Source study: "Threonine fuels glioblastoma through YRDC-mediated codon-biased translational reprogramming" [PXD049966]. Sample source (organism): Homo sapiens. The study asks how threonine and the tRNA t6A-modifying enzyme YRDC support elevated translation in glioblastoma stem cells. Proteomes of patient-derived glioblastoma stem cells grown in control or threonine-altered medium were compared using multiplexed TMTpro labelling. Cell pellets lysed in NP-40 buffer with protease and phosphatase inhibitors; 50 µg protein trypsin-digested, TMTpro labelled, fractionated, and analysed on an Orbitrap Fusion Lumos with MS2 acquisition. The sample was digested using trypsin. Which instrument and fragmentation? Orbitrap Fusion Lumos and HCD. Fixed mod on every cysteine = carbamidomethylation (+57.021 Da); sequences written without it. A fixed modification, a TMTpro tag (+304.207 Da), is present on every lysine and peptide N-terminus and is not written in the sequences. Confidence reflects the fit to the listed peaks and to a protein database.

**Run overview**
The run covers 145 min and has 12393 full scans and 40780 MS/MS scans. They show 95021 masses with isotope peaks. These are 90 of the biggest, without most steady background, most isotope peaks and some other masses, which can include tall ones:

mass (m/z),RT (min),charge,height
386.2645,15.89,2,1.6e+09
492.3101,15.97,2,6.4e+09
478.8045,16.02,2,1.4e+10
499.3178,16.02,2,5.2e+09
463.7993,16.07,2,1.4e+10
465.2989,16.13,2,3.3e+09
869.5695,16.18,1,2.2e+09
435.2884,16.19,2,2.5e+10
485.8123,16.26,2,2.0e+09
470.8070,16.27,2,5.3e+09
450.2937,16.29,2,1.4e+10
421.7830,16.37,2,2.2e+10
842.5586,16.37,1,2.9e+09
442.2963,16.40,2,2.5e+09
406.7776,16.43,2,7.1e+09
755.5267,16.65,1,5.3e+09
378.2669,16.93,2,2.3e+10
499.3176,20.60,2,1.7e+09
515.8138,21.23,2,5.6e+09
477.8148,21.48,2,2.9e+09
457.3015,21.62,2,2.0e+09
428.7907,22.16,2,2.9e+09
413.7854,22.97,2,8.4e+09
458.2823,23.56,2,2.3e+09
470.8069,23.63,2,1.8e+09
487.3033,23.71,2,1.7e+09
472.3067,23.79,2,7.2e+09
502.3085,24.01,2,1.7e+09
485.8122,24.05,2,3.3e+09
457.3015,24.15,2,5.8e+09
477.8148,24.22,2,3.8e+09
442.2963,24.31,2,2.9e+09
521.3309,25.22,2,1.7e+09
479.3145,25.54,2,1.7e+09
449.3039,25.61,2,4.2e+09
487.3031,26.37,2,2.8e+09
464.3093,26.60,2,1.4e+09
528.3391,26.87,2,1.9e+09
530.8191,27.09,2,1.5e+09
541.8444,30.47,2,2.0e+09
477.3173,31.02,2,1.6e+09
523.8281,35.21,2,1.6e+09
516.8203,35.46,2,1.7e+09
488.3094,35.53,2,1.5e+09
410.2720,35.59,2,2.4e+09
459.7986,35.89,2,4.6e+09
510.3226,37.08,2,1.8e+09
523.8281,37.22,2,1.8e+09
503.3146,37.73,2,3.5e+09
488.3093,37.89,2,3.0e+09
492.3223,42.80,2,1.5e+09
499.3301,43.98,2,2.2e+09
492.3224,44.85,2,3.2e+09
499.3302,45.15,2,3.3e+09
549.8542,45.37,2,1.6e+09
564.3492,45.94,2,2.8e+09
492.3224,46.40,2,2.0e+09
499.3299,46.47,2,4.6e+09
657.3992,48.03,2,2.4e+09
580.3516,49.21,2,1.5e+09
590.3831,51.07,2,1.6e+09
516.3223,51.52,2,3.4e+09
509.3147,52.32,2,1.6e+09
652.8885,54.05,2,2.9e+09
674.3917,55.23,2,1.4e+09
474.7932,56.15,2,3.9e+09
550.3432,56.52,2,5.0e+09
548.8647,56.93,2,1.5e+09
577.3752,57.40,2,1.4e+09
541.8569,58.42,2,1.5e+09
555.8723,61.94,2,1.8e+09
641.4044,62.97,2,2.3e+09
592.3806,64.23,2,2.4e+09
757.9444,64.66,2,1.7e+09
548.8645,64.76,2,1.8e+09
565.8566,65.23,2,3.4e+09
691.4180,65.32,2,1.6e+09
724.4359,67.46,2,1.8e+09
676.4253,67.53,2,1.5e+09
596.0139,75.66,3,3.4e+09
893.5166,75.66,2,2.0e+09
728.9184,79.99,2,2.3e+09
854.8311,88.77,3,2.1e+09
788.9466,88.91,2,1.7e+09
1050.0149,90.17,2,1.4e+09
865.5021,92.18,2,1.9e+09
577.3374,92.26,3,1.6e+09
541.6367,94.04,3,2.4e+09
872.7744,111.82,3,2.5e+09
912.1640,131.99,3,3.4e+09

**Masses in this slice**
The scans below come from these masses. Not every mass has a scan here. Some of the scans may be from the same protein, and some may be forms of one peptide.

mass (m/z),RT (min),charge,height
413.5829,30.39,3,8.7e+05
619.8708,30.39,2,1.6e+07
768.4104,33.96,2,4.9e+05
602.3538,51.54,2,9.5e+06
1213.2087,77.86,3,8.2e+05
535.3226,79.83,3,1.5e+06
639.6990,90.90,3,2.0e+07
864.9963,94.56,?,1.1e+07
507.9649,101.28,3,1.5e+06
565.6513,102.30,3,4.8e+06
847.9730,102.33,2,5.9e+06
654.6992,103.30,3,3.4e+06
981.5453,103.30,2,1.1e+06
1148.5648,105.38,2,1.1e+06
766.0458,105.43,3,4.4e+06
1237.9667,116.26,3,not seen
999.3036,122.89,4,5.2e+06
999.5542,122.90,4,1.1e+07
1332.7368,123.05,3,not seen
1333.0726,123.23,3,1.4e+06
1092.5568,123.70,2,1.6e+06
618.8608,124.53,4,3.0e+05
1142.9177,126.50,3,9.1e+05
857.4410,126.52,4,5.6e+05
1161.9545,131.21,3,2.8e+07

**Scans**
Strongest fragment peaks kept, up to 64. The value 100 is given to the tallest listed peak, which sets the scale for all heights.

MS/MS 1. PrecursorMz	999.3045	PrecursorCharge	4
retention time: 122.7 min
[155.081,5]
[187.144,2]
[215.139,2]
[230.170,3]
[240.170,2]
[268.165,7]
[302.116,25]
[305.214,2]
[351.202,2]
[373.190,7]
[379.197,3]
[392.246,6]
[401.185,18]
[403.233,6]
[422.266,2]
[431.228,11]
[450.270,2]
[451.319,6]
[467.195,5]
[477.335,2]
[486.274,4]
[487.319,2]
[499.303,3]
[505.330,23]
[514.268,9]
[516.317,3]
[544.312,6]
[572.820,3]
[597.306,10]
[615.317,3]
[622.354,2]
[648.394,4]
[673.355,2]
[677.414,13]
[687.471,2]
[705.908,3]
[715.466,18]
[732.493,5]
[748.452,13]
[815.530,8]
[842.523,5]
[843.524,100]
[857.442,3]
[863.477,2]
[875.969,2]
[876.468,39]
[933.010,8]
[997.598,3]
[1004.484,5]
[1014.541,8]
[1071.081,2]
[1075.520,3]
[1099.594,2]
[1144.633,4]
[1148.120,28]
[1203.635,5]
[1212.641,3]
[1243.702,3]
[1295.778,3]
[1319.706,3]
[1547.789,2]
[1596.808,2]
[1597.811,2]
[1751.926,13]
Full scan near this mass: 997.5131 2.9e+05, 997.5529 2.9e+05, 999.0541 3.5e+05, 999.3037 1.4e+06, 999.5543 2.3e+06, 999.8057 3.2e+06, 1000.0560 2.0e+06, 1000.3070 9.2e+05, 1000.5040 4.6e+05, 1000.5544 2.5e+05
Sequence: SLPLQPGM(ox)VITIEPGIYIPEDDKDAPEK
Assignment confidence: 99%
Protein: Xaa-Pro aminopeptidase 3 (XPNPEP3, Q9NQH7)
Fragment annotation: 155.08 internal-PG | 187.14 internal-IT-CO | 215.14 internal-IT | 268.17 internal-PGI | 302.12 internal-PGM(ox) | 305.21 tag ion | 392.25 b(1) | 401.19 internal-PGM(ox)V | 431.23 internal-PGIY | 451.32 y(1) | 477.34 a(2) | 487.32 b(2)-H2O | 505.33 b(2) | 514.27 internal-PGM(ox)VI | 544.31 internal-PGIYI | 615.32 internal-PGM(ox)VIT | 648.39 y(6)++ | 677.41 y(3) | 687.47 a(4) | 705.91 y(7)++ | 715.47 b(4) | 748.45 y(4) | 815.53 a(5) | 843.52 b(5) | 863.48 y(5) | 876.47 y(10)++ | 933.01 y(11)++ | 997.60 b(7) | 1004.48 internal-PEDDKD | 1014.54 y(12)++ | 1071.08 y(13)++ | 1099.59 y(14)++ | 1144.63 b(8) | 1148.12 y(15)++ | 1203.64 y(16)-H2O++ | 1212.64 y(16)++ | 1243.70 b(9) | 1295.78 y(6) | 1319.71 y(18)++ | 1751.93 y(10)

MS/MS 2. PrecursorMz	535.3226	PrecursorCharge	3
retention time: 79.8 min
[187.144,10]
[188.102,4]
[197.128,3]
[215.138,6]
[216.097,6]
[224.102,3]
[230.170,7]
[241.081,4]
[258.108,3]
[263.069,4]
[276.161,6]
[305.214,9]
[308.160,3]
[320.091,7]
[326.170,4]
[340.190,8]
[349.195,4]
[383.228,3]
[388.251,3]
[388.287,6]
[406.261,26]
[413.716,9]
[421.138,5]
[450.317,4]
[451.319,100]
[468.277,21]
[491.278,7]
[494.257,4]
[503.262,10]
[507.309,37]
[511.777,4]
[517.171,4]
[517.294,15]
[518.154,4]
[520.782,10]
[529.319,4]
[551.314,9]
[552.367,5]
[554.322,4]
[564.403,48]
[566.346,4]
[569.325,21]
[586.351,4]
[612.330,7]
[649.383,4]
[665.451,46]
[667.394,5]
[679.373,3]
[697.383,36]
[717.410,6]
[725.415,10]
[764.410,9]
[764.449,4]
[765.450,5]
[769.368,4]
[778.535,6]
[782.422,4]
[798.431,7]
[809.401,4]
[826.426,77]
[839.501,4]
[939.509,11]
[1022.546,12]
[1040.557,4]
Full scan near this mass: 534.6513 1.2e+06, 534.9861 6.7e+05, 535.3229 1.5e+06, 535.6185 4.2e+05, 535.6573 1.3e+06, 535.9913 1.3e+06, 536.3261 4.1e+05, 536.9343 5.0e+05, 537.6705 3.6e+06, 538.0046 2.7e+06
Sequence: YTQELTLK
Assignment confidence: 99%
Protein: Integrin alpha-6 (ITGA6, P23229)
Fragment annotation: 187.14 internal-LT-CO | 197.13 internal-LT-H2O | 215.14 internal-LT | 258.11 internal-QE | 305.21 tag ion | 451.32 y(1) | 468.28 b(1) | 529.32 p-H2O+++ | 551.31 b(2)-H2O | 564.40 y(2) | 569.33 b(2) | 665.45 y(3) | 679.37 b(3)-H2O | 697.38 b(3) | 778.54 y(4) | 798.43 a(4) | 809.40 b(4)-NH3 | 826.43 b(4) | 939.51 b(5) | 1022.55 b(6)-H2O | 1040.56 b(6)
Probable second peptide in the scan: SGYLLPDTK [z=3] - 552.37 y(2) | 612.33 b(3) | 667.39 y(3) | 725.42 b(4) | 764.45 y(4)

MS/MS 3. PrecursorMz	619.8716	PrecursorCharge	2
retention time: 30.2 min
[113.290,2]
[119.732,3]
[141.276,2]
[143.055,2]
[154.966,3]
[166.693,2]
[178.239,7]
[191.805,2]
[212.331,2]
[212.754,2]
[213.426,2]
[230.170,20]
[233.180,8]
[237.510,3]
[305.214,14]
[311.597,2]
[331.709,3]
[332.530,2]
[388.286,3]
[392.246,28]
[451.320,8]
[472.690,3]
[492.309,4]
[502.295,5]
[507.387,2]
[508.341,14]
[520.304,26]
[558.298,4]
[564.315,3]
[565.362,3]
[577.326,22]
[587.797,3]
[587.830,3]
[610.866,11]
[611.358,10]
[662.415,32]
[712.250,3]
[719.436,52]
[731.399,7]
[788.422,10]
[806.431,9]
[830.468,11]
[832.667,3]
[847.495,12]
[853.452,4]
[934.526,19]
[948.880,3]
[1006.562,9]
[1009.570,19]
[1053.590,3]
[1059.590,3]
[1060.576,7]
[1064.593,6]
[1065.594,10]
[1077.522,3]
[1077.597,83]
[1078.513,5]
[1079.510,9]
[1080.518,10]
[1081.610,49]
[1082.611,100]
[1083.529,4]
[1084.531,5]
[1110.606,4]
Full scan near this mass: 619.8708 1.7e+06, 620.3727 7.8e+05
Sequence: SQGPGGK
Assignment confidence: 99%
Protein: Integrin alpha-6 (ITGA6, P23229) (or a close relative)
Fragment annotation: 305.21 tag ion | 331.71 y(4)++ | 392.25 b(1) | 451.32 y(1) | 492.31 a(2) | 502.30 b(2)-H2O | 508.34 y(2) | 520.30 b(2) | 565.36 y(3) | 577.33 b(3) | 610.87 p-H2O++ | 611.36 p-NH3++ | 662.42 y(4) | 719.44 y(5) | 731.40 b(5) | 788.42 b(6) | 830.47 y(6)-NH3 | 847.50 y(6)

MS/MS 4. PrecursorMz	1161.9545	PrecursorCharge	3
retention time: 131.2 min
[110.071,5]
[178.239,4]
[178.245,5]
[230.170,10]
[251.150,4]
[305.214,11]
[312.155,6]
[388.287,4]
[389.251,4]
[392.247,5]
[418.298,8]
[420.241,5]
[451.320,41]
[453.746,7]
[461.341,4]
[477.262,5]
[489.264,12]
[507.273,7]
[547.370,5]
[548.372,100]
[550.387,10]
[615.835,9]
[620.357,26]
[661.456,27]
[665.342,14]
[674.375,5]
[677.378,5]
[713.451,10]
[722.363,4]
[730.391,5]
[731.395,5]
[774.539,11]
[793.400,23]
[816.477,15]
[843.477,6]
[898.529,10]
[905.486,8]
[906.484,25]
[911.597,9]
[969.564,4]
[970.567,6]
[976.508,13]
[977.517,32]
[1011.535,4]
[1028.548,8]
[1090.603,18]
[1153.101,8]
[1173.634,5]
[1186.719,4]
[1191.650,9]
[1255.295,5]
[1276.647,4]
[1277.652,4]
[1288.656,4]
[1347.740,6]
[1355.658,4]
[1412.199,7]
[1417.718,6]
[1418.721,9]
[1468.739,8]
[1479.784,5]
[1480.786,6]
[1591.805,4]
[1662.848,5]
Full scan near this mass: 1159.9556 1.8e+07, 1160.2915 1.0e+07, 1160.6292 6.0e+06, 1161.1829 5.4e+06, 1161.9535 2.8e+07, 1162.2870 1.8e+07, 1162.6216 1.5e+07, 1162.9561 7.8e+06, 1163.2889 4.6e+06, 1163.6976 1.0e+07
Sequence: SGTDGAIALTGVDEAYTLEEFQHLLPK
Assignment confidence: 99%
Protein: Xaa-Pro aminopeptidase 3 (XPNPEP3, Q9NQH7)
Fragment annotation: 110.07 Imm-H | 251.15 internal-HL | 305.21 tag ion | 392.25 b(1) | 451.32 y(1) | 548.37 y(2) | 661.46 y(3) | 665.34 b(4) | 722.36 b(5) | 774.54 y(4) | 793.40 b(6) | 906.48 b(7) | 911.60 y(5) | 977.52 b(8) | 1011.54 y(14)++ | 1090.60 b(9) | 1173.63 b(10)-H2O | 1186.72 y(7) | 1191.65 b(10) | 1347.74 b(12) | 1355.66 b(23)++ | 1412.20 b(24)++ | 1468.74 b(25)++ | 1591.81 b(14) | 1662.85 b(15)

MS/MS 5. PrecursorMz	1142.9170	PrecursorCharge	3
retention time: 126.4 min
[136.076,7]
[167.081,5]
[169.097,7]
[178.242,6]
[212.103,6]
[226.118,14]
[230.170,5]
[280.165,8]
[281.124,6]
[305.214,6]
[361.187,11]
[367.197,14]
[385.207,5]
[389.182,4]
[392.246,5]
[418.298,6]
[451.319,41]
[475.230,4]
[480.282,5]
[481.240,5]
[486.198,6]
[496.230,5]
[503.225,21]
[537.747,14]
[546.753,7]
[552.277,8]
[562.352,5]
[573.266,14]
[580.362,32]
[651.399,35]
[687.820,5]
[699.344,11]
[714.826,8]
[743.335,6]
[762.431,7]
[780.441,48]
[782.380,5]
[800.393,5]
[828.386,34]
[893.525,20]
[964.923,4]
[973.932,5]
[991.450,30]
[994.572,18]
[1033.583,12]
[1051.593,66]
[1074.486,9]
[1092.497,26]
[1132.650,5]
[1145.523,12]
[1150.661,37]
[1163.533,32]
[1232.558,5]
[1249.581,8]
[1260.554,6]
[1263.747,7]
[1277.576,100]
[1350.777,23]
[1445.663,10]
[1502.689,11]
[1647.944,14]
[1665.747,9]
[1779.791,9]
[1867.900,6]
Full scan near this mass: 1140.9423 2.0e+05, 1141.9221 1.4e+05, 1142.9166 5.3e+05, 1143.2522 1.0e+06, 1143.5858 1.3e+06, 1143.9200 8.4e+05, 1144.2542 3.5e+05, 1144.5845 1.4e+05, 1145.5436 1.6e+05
Sequence: SCFEYTANPAGYNPSISIVGTLEAEK
Assignment confidence: 99%
Protein: Integrin alpha-6 (ITGA6, P23229)
Fragment annotation: 136.08 Imm-Y | 169.10 internal-PA | 212.10 internal-NP | 226.12 internal-PAG | 305.21 tag ion | 385.21 internal-PSIS | 389.18 internal-PAGY | 392.25 b(1) | 451.32 y(1) | 503.23 internal-PAGYN | 552.28 b(2) | 562.35 y(2)-H2O | 580.36 y(2) | 651.40 y(3) | 699.34 b(3) | 762.43 y(4)-H2O | 780.44 y(4) | 800.39 a(4) | 828.39 b(4) | 893.53 y(5) | 991.45 b(5) | 994.57 y(6) | 1033.58 y(7)-H2O | 1051.59 y(7) | 1074.49 b(6)-H2O | 1092.50 b(6) | 1132.65 y(8)-H2O | 1145.52 b(7)-H2O | 1150.66 y(8) | 1163.53 b(7) | 1249.58 a(8) | 1260.55 b(8)-NH3 | 1263.75 y(9) | 1277.58 b(8) | 1350.78 y(10) | 1445.66 b(10) | 1502.69 b(11) | 1647.94 y(13) | 1665.75 b(12) | 1779.79 b(13)

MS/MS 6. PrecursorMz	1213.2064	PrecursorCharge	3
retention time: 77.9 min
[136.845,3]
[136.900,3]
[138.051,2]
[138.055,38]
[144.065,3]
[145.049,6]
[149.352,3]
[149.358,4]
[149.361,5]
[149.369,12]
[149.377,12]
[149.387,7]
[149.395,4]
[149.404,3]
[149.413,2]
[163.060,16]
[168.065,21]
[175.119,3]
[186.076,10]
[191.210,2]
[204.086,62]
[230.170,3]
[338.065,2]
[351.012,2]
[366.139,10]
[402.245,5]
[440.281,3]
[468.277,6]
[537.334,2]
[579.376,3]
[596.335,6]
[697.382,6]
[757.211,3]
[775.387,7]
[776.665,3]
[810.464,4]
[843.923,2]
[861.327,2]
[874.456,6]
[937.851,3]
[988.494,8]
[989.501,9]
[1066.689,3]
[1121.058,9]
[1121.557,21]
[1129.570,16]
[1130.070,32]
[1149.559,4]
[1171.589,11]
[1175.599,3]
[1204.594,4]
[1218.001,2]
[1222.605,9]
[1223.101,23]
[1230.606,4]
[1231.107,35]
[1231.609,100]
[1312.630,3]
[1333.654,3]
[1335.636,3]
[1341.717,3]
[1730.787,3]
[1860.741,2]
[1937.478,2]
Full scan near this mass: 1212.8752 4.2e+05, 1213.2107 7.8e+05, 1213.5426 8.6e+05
Sequence: YQTLN(HexNAc2Hex6)CSVNVNCVNIR isolated at M+1
Assignment confidence: 90%
Protein: Integrin alpha-6 (ITGA6, P23229)
Fragment annotation: 138.06 oxonium HexNAc fragment | 144.07 oxonium HexNAc fragment | 168.07 oxonium HexNAc-2H2O | 175.12 y(1) | 186.08 oxonium HexNAc-H2O | 204.09 oxonium HexNAc | 366.14 oxonium HexHexNAc | 402.25 y(3) | 440.28 a(1) | 468.28 b(1) | 596.34 b(2) | 697.38 b(3) | 775.39 y(6) | 810.46 b(4) | 874.46 y(7) | 988.49 y(8) | 989.50 y(8) isotope | 1129.57 Y0++ | 1130.07 Y0++ isotope | 1231.11 Y1++ | 1231.61 Y1++ isotope

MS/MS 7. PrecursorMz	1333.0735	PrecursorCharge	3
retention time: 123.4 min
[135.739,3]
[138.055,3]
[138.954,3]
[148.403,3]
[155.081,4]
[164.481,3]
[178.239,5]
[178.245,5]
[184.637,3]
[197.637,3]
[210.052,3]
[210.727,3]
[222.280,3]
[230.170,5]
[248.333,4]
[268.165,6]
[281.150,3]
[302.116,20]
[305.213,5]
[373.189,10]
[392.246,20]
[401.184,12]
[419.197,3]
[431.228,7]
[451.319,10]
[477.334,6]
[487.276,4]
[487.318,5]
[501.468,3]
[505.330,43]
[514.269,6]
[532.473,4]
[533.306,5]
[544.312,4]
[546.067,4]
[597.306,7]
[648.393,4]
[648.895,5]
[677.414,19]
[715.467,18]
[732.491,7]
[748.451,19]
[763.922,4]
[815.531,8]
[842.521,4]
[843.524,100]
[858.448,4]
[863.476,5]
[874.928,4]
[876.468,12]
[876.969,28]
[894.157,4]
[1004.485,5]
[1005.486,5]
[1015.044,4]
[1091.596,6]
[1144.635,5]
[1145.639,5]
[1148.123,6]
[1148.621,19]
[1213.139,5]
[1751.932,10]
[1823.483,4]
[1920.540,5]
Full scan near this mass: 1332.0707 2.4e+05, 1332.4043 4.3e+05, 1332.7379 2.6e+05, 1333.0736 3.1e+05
Sequence: SLPLQPGM(ox)VITIEPGIYIPEDDKDAPEK isolated at M+3
Assignment confidence: 75%
Not ruled out: SLPLQP(ox)GMVITIEPGIYIPEDDKDAPEK isolated at M+3, 15%
The doubt is over which residue is modified.
Protein: Xaa-Pro aminopeptidase 3 (XPNPEP3, Q9NQH7)
Fragment annotation for the first candidate: 155.08 internal-PG | 268.17 internal-PGI | 302.12 internal-PGM(ox) | 305.21 tag ion | 392.25 b(1) | 401.18 internal-PGM(ox)V | 431.23 internal-PGIY | 451.32 y(1) | 477.33 a(2) | 487.32 b(2)-H2O | 505.33 b(2) | 514.27 internal-PGM(ox)VI | 544.31 internal-PGIYI | 648.39 y(6)++ | 648.90 y(6)++ isotope | 677.41 y(3) | 715.47 b(4) | 748.45 y(4) | 815.53 a(5) | 843.52 b(5) | 863.48 y(5) | 876.47 y(10)++ | 876.97 y(10)++ isotope | 1004.49 internal-PEDDKD | 1005.49 internal-PEDDKD isotope | 1144.64 b(8) | 1145.64 b(8) isotope | 1148.12 y(15)++ | 1148.62 y(15)++ isotope | 1751.93 y(10)

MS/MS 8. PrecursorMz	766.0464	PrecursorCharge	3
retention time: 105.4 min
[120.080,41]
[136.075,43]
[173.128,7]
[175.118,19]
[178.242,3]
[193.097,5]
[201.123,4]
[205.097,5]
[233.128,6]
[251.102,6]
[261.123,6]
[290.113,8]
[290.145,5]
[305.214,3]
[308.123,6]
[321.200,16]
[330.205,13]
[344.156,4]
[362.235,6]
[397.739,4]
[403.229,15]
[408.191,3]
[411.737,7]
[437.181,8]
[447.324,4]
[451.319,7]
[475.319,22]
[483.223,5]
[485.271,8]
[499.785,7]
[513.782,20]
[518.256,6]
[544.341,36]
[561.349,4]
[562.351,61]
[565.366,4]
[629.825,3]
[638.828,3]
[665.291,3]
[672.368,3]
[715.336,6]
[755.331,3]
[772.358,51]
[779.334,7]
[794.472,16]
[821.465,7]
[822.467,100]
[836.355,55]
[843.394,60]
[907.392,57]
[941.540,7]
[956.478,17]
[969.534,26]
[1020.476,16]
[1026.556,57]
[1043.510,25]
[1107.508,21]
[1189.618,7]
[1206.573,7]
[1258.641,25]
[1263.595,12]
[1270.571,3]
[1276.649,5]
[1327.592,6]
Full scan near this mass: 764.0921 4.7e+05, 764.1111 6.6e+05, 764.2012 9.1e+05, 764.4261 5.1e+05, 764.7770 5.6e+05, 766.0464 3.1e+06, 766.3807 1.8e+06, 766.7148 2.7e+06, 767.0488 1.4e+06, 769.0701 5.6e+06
Sequence: GISPYFGYSIAGNM(ox)DLDR
Assignment confidence: 99%
Protein: Integrin alpha-6 (ITGA6, P23229)
Fragment annotation: 120.08 Imm-F | 136.08 Imm-Y | 173.13 internal-IS-CO | 175.12 y(1) | 201.12 internal-IS | 205.10 internal-FG | 233.13 internal-PY-CO | 251.10 internal-YS | 261.12 internal-PY | 290.11 internal-GYS-H2O | 290.15 y(2) | 305.21 tag ion | 308.12 internal-GYS | 362.24 b(1) | 403.23 y(3) | 408.19 internal-PYF | 447.32 a(2) | 475.32 b(2) | 518.26 y(4) | 544.34 b(3)-H2O | 562.35 b(3) | 665.29 y(5) | 715.34 y(6)-CH4SO | 772.36 y(7)-CH4SO | 779.33 y(6) | 794.47 a(5) | 822.47 b(5) | 836.36 y(7) | 843.39 y(8)-CH4SO | 907.39 y(8) | 941.54 a(6) | 956.48 y(9)-CH4SO | 969.53 b(6) | 1020.48 y(9) | 1026.56 b(7) | 1043.51 y(10)-CH4SO | 1107.51 y(10) | 1189.62 b(8) | 1206.57 y(11)-CH4SO | 1258.64 b(9)-H2O | 1263.60 y(12)-CH4SO | 1270.57 y(11) | 1276.65 b(9) | 1327.59 y(12)

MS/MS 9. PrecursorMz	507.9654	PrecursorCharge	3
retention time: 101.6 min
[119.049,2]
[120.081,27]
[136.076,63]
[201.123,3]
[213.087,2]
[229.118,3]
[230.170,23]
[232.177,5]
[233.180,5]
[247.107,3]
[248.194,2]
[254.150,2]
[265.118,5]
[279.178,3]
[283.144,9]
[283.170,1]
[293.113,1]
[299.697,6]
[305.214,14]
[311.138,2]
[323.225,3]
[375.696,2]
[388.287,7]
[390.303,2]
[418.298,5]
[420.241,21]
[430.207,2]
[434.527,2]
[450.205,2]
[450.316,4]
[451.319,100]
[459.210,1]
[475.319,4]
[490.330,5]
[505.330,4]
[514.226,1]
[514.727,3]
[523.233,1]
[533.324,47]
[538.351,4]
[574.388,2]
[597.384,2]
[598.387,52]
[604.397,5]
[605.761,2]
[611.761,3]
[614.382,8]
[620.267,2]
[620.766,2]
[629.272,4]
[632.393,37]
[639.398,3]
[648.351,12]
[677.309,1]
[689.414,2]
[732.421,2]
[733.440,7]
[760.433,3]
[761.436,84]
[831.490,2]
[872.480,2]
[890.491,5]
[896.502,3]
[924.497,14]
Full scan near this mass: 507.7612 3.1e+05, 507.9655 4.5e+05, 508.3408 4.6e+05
Sequence: DLVEYFK
Assignment confidence: 98%
Protein: Atlastin-2 (ATL2, Q8NHH9)
Fragment annotation: 120.08 Imm-F | 136.08 Imm-Y | 201.12 internal-VE-CO | 229.12 internal-VE | 265.12 internal-EY-CO | 283.14 internal-YF-CO | 293.11 internal-EY | 299.70 y(2)++ | 305.21 tag ion | 311.14 internal-YF | 420.24 b(1) | 451.32 y(1) | 505.33 a(2) | 533.32 b(2) | 598.39 y(2) | 604.40 a(3) | 614.38 b(3)-H2O | 632.39 b(3) | 733.44 a(4) | 761.44 b(4) | 872.48 y(4)-H2O | 890.49 y(4) | 896.50 a(5) | 924.50 b(5)

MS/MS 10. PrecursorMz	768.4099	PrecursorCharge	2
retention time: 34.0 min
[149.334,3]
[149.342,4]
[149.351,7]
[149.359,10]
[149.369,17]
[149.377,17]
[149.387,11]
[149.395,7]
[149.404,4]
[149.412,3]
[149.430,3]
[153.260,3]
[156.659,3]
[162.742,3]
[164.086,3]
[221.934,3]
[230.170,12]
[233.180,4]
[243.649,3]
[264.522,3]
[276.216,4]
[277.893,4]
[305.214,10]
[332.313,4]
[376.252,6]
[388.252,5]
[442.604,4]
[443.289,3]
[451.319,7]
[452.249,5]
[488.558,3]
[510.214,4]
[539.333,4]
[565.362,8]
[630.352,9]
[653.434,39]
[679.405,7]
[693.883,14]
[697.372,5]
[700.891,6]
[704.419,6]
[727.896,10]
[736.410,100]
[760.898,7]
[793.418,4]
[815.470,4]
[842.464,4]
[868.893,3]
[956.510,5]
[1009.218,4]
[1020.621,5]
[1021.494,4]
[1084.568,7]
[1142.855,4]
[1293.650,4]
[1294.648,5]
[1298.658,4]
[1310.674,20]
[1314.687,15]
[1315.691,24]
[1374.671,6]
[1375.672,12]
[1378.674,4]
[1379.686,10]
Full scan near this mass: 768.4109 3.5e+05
Sequence: M(ox)QNYNNK
Assignment confidence: 90%
Protein: Sterile alpha motif domain-containing protein 9 (SAMD9, Q5K651)
Fragment annotation: 305.21 tag ion | 451.32 y(1) | 452.25 b(1) | 565.36 y(2) | 630.35 b(3)-CH4SO | 679.41 y(3) | 736.41 p-CH4SO++ | 793.42 b(4)-CH4SO | 842.46 y(4) | 956.51 y(5) | 1021.49 b(6)-CH4SO | 1084.57 y(6)

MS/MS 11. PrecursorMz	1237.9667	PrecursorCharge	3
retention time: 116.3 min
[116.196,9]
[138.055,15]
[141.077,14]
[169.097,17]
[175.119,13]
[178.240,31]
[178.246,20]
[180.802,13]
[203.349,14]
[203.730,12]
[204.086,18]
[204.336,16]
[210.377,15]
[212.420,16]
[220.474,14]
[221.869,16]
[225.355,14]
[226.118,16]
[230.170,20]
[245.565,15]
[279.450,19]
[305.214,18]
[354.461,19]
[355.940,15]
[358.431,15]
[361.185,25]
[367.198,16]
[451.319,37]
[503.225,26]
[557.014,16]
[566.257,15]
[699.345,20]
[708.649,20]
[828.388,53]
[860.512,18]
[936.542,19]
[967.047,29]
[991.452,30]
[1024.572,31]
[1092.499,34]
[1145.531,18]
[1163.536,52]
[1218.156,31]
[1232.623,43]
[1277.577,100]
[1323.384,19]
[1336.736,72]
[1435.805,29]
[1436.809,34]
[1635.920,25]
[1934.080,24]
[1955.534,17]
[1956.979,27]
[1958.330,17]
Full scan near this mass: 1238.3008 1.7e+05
Compared with scan 5, the neutral mass is about 285.15 Da heavier. The peaks in common include that scan's b(3), b(4), b(5), b(6), b(7) and b(8). Moved by the same mass: scan 5's y(3) to 936.54 (y(5) here), y(7) to 1336.74 (y(9) here), y(8) to 1435.81 (y(10) here), y(10) to 1635.92 (y(12) here).
Sequence: SCFEYTANPAGYNPSISIVGTLEAEKER
Assignment confidence: 90%
Protein: Integrin alpha-6 (ITGA6, P23229)
Fragment annotation: 169.10 internal-PA | 175.12 y(1) | 226.12 internal-PAG | 305.21 tag ion | 503.23 internal-PAGYN | 699.35 b(3) | 828.39 b(4) | 936.54 y(5) | 967.05 y(15)++ | 991.45 b(5) | 1092.50 b(6) | 1145.53 b(7)-H2O | 1163.54 b(7) | 1218.16 y(20)++ | 1277.58 b(8) | 1336.74 y(9) | 1435.81 y(10) | 1436.81 y(10) isotope | 1635.92 y(12)

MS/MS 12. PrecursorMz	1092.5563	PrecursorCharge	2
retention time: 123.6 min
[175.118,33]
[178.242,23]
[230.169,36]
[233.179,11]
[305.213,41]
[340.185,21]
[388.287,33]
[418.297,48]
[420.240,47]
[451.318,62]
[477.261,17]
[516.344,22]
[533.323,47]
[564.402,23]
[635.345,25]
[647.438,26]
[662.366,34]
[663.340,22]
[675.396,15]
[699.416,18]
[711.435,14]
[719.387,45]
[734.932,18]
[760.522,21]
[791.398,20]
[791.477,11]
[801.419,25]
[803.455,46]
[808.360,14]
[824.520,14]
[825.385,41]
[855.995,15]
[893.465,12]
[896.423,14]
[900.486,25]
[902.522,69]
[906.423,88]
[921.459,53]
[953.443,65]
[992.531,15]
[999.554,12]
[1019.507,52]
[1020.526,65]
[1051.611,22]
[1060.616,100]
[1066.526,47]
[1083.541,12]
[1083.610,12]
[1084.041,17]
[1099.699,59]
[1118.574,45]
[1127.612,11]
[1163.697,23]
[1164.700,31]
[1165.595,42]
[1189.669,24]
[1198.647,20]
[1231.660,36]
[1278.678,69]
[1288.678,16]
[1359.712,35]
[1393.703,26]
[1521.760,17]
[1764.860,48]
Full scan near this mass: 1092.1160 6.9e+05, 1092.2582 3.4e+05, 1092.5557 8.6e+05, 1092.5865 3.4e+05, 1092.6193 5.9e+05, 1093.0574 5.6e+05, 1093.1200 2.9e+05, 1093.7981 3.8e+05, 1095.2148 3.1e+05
Sequence: DGWQDIVIGAPQYFDR
Assignment confidence: 99%
Protein: Integrin alpha-6 (ITGA6, P23229)
Fragment annotation: 175.12 y(1) | 305.21 tag ion | 420.24 b(1) | 477.26 b(2) | 635.35 a(3) | 663.34 b(3) | 791.40 b(4) | 808.36 y(6)-NH3 | 825.39 y(6) | 896.42 y(7) | 906.42 b(5) | 953.44 y(8) | 1019.51 b(6) | 1066.53 y(9) | 1083.54 p-H2O++ | 1084.04 p-NH3++ | 1118.57 b(7) | 1165.60 y(10) | 1231.66 b(8) | 1278.68 y(11) | 1288.68 b(9) | 1359.71 b(10) | 1393.70 y(12) | 1521.76 y(13) | 1764.86 y(15)

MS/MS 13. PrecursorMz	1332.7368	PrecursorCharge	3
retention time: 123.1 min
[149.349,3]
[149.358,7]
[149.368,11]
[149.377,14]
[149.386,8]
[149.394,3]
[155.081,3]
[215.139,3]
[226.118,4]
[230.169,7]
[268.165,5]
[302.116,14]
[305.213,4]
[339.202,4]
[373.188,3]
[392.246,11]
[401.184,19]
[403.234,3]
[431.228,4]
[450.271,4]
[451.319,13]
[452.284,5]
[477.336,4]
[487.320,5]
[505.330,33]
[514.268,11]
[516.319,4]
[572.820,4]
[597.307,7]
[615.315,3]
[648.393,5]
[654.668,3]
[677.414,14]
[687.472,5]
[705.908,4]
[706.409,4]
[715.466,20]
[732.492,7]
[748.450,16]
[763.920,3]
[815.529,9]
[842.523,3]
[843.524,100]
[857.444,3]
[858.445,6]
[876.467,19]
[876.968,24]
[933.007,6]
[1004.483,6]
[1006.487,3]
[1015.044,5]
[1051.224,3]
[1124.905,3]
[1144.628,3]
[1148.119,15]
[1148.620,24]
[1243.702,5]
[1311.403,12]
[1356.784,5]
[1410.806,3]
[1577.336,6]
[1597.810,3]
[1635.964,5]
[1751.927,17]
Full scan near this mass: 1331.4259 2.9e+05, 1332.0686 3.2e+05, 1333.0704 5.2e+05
Sequence: SLPLQPGM(ox)VITIEPGIYIPEDDKDAPEK isolated at M+2
Assignment confidence: 85%
Not ruled out: SLPLQP(ox)GMVITIEPGIYIPEDDKDAPEK isolated at M+2, 15%
The doubt is over which residue is modified.
Protein: Xaa-Pro aminopeptidase 3 (XPNPEP3, Q9NQH7)
Fragment annotation for the first candidate: 155.08 internal-PG | 215.14 internal-IT | 226.12 internal-QP | 268.17 internal-PGI | 302.12 internal-PGM(ox) | 305.21 tag ion | 339.20 internal-PLQ | 392.25 b(1) | 401.18 internal-PGM(ox)V | 431.23 internal-PGIY | 451.32 y(1) | 452.28 internal-LPLQ | 477.34 a(2) | 487.32 b(2)-H2O | 505.33 b(2) | 514.27 internal-PGM(ox)VI | 615.32 internal-PGM(ox)VIT | 648.39 y(6)++ | 677.41 y(3) | 687.47 a(4) | 705.91 y(7)++ | 706.41 y(7)++ isotope | 715.47 b(4) | 748.45 y(4) | 815.53 a(5) | 843.52 b(5) | 876.47 y(10)++ | 876.97 y(10)++ isotope | 933.01 y(11)++ | 1004.48 internal-PEDDKD | 1144.63 b(8) | 1148.12 y(15)++ | 1148.62 y(15)++ isotope | 1243.70 b(9) | 1356.78 b(10) | 1410.81 y(7) | 1635.96 b(13)-CH4SO | 1751.93 y(10)

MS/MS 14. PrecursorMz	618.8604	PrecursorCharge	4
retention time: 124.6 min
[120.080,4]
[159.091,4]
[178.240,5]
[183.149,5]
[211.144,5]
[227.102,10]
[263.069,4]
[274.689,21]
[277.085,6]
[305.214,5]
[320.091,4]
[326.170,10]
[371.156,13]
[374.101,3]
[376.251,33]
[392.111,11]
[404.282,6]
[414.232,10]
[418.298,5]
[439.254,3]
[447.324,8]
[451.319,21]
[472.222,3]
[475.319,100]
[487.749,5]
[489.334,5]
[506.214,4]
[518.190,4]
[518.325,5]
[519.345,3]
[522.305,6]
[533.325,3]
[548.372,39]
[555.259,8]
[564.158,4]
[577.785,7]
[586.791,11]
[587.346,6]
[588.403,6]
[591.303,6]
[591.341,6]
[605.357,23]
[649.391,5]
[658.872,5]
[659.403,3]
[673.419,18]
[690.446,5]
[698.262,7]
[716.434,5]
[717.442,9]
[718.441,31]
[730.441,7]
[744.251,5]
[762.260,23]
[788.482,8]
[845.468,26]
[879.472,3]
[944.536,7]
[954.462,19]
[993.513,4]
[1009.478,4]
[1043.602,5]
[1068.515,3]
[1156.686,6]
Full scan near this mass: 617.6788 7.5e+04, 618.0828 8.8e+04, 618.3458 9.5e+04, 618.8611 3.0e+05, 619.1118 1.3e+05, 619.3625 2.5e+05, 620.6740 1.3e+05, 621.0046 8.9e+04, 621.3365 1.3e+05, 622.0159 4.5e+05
Sequence: VNSLPEVLPILNSDEPK
Assignment confidence: 99%
Protein: Integrin alpha-6 (ITGA6, P23229)
Fragment annotation: 274.69 y(2)++ | 305.21 tag ion | 326.17 internal-PEV | 404.28 b(1) | 439.25 internal-LPEV | 451.32 y(1) | 518.33 b(2) | 548.37 y(2) | 587.35 b(3)-H2O | 605.36 b(3) | 649.39 internal-PEVLPI | 658.87 y(9)++ | 659.40 y(3)-H2O | 690.45 a(4) | 718.44 b(4) | 879.47 y(5) | 944.54 b(6) | 993.51 y(6) | 1043.60 b(7) | 1156.69 b(8)

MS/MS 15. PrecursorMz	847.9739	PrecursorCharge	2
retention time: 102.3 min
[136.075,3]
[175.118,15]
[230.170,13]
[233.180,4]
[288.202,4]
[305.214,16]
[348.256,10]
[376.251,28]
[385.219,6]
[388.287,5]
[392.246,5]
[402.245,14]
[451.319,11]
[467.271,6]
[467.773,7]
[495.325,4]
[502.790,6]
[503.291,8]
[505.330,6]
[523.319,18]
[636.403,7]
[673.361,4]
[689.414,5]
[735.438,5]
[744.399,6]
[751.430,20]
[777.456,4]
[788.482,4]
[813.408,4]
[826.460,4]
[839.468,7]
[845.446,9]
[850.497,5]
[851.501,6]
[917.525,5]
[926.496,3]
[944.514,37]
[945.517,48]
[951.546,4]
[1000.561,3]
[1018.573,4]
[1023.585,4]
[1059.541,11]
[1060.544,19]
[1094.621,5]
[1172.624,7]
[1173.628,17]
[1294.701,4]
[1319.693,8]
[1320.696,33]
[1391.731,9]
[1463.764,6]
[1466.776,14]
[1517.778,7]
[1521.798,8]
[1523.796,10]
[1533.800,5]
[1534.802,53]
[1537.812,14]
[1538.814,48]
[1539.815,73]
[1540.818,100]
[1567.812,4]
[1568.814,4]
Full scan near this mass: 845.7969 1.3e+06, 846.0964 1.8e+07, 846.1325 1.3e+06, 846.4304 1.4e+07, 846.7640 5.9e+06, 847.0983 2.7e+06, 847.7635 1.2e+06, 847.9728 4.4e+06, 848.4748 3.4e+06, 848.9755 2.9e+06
Sequence: AFIDVTAAAENIR
Assignment confidence: 99%
Protein: Integrin alpha-6 (ITGA6, P23229)
Fragment annotation: 175.12 y(1) | 288.20 y(2) | 305.21 tag ion | 348.26 a(1) | 376.25 b(1) | 385.22 y(3)-NH3 | 402.25 y(3) | 495.33 a(2) | 523.32 b(2) | 636.40 b(3) | 673.36 y(6) | 744.40 y(7) | 751.43 b(4) | 845.45 y(8) | 850.50 b(5) | 926.50 y(9)-H2O | 944.51 y(9) | 951.55 b(6) | 1059.54 y(10) | 1172.62 y(11) | 1319.69 y(12)

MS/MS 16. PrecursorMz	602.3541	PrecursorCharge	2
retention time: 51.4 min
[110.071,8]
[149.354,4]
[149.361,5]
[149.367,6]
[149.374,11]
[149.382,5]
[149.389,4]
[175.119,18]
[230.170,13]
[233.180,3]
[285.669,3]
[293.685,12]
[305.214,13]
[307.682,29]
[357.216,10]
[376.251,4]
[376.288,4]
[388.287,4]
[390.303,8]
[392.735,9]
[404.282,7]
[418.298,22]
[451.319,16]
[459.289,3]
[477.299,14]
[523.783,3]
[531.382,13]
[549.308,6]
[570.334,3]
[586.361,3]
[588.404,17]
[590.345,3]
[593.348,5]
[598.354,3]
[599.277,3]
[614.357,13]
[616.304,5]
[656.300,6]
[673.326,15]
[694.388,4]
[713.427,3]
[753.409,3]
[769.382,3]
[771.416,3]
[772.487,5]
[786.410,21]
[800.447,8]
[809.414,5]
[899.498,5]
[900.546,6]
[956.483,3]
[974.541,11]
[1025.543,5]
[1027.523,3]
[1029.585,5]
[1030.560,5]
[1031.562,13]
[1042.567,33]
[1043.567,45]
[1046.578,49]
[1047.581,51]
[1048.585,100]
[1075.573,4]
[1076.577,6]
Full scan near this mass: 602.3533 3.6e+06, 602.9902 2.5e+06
Sequence: LLGPSQER
Assignment confidence: 99%
Protein: HAUS augmin-like complex subunit 4 (HAUS4, Q9H6D7)
Fragment annotation: 175.12 y(1) | 305.21 tag ion | 390.30 a(1) | 418.30 b(1) | 531.38 b(2) | 588.40 b(3) | 593.35 p-H2O++ | 599.28 y(5)-NH3 | 616.30 y(5) | 656.30 y(6)-NH3 | 673.33 y(6) | 769.38 y(7)-NH3 | 772.49 b(5) | 786.41 y(7) | 900.55 b(6) | 1029.59 b(7)

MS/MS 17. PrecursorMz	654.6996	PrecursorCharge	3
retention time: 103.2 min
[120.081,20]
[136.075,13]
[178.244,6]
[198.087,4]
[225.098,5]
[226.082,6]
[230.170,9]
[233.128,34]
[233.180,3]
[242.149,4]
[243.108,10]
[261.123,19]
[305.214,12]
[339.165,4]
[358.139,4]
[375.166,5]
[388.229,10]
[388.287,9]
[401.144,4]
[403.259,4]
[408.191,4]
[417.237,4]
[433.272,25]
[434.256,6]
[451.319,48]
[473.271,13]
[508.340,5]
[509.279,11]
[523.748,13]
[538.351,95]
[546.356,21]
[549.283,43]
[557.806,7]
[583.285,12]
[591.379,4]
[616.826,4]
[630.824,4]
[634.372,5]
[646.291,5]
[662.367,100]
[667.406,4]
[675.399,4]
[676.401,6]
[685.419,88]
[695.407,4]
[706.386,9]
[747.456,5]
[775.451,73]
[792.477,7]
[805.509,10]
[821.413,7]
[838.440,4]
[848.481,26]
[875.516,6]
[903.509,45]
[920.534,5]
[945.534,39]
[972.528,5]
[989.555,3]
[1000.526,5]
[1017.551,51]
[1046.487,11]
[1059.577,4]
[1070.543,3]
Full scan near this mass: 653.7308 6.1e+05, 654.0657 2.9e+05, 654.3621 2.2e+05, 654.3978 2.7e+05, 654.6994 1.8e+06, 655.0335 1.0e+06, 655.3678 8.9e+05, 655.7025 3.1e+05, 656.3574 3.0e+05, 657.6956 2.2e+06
Sequence: EDLLQNPYFSK
Assignment confidence: 99%
Protein: HAUS augmin-like complex subunit 4 (HAUS4, Q9H6D7)
Fragment annotation: 120.08 Imm-F | 136.08 Imm-Y | 233.13 internal-PY-CO | 242.15 internal-LQ | 243.11 internal-QN | 261.12 internal-PY | 305.21 tag ion | 375.17 internal-NPY | 408.19 internal-PYF | 434.26 b(1) | 451.32 y(1) | 473.27 y(5)++ | 538.35 y(2) | 549.28 b(2) | 634.37 a(3) | 662.37 b(3) | 667.41 y(3)-H2O | 685.42 y(3) | 747.46 a(4) | 775.45 b(4) | 848.48 y(4) | 875.52 a(5) | 903.51 b(5) | 945.53 y(5) | 989.56 a(6) | 1000.53 b(6)-NH3 | 1017.55 b(6) | 1059.58 y(6)

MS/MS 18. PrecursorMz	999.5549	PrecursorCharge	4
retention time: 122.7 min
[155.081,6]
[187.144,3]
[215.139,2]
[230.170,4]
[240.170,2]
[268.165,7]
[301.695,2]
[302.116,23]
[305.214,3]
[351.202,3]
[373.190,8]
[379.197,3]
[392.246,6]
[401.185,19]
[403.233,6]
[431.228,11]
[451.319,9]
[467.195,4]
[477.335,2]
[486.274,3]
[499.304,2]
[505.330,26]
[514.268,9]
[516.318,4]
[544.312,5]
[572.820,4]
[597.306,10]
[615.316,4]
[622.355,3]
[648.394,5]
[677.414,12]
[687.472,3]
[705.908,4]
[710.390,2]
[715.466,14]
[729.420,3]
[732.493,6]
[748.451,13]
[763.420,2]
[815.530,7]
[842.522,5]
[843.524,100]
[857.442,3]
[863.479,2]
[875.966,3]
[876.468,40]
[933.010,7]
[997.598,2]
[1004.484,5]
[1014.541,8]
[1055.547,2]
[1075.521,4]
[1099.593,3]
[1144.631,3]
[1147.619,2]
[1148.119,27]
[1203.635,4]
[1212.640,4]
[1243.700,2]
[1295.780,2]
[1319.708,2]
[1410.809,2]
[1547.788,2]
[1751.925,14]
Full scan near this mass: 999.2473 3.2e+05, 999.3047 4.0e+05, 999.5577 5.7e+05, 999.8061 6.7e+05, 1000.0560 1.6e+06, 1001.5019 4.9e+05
Sequence: SLPLQPGM(ox)VITIEPGIYIPEDDKDAPEK isolated at M+1
Assignment confidence: 99%
Protein: Xaa-Pro aminopeptidase 3 (XPNPEP3, Q9NQH7)
Fragment annotation: 155.08 internal-PG | 187.14 internal-IT-CO | 215.14 internal-IT | 268.17 internal-PGI | 302.12 internal-PGM(ox) | 305.21 tag ion | 392.25 b(1) | 401.19 internal-PGM(ox)V | 431.23 internal-PGIY | 451.32 y(1) | 477.34 a(2) | 505.33 b(2) | 514.27 internal-PGM(ox)VI | 544.31 internal-PGIYI | 615.32 internal-PGM(ox)VIT | 648.39 y(6)++ | 677.41 y(3) | 687.47 a(4) | 705.91 y(7)++ | 715.47 b(4) | 748.45 y(4) | 763.42 y(8)++ | 815.53 a(5) | 843.52 b(5) | 863.48 y(5) | 876.47 y(10)++ | 933.01 y(11)++ | 997.60 b(7) | 1004.48 internal-PEDDKD | 1014.54 y(12)++ | 1099.59 y(14)++ | 1144.63 b(8) | 1148.12 y(15)++ | 1203.64 y(16)-H2O++ | 1212.64 y(16)++ | 1243.70 b(9) | 1295.78 y(6) | 1319.71 y(18)++ | 1410.81 y(7) | 1751.93 y(10)

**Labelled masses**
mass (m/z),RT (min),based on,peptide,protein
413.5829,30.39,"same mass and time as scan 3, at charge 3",SQGPGGK,ITGA6 (or a close relative)
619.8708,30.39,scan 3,SQGPGGK,ITGA6 (or a close relative)
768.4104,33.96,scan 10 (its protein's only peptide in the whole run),M(ox)QNYNNK,SAMD9 (rests on one peptide)
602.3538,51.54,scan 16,LLGPSQER,HAUS4
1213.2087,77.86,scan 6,YQTLN(HexNAc2Hex6)CSVNVNCVNIR isolated at M+1,ITGA6
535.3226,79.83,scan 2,YTQELTLK,ITGA6
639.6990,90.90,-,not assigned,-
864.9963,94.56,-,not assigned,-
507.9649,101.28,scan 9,DLVEYFK,ATL2
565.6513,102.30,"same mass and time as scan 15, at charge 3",AFIDVTAAAENIR,ITGA6
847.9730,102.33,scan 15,AFIDVTAAAENIR,ITGA6
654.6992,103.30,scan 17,EDLLQNPYFSK,HAUS4
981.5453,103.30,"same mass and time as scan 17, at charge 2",EDLLQNPYFSK,HAUS4
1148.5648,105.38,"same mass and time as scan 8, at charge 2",GISPYFGYSIAGNM(ox)DLDR,ITGA6
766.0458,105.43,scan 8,GISPYFGYSIAGNM(ox)DLDR,ITGA6
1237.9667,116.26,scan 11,SCFEYTANPAGYNPSISIVGTLEAEKER,ITGA6
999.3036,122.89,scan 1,SLPLQPGM(ox)VITIEPGIYIPEDDKDAPEK,XPNPEP3
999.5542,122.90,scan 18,SLPLQPGM(ox)VITIEPGIYIPEDDKDAPEK isolated at M+1,XPNPEP3
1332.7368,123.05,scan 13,SLPLQPGM(ox)VITIEPGIYIPEDDKDAPEK isolated at M+2 (site uncertain),XPNPEP3
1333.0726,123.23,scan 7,SLPLQPGM(ox)VITIEPGIYIPEDDKDAPEK isolated at M+3 (site uncertain),XPNPEP3
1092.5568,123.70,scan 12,DGWQDIVIGAPQYFDR,ITGA6
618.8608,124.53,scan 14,VNSLPEVLPILNSDEPK,ITGA6
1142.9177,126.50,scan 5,SCFEYTANPAGYNPSISIVGTLEAEK,ITGA6
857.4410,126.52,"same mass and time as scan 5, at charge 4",SCFEYTANPAGYNPSISIVGTLEAEK,ITGA6
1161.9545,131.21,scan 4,SGTDGAIALTGVDEAYTLEEFQHLLPK,XPNPEP3

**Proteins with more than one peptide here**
- Scans 1, 4, 7, 13 and 18: 2 peptides of Xaa-Pro aminopeptidase 3 (XPNPEP3, Q9NQH7). These scans cover residues 168-194 and 439-466 of its 507 residues.
- Scans 2, 3, 5, 6, 8, 11, 12, 14 and 15: 9 peptides of Integrin alpha-6 (ITGA6, P23229). These scans cover residues 121-127, 367-382, 466-483, 540-567, 587-594, 636-652, 962-977 and 1016-1028 of its 1130 residues. 1 of the peptides could also come from a close relative.
- Scans 16 and 17: 2 peptides of HAUS augmin-like complex subunit 4 (HAUS4, Q9H6D7). These scans cover residues 32-42 and 127-134 of its 363 residues.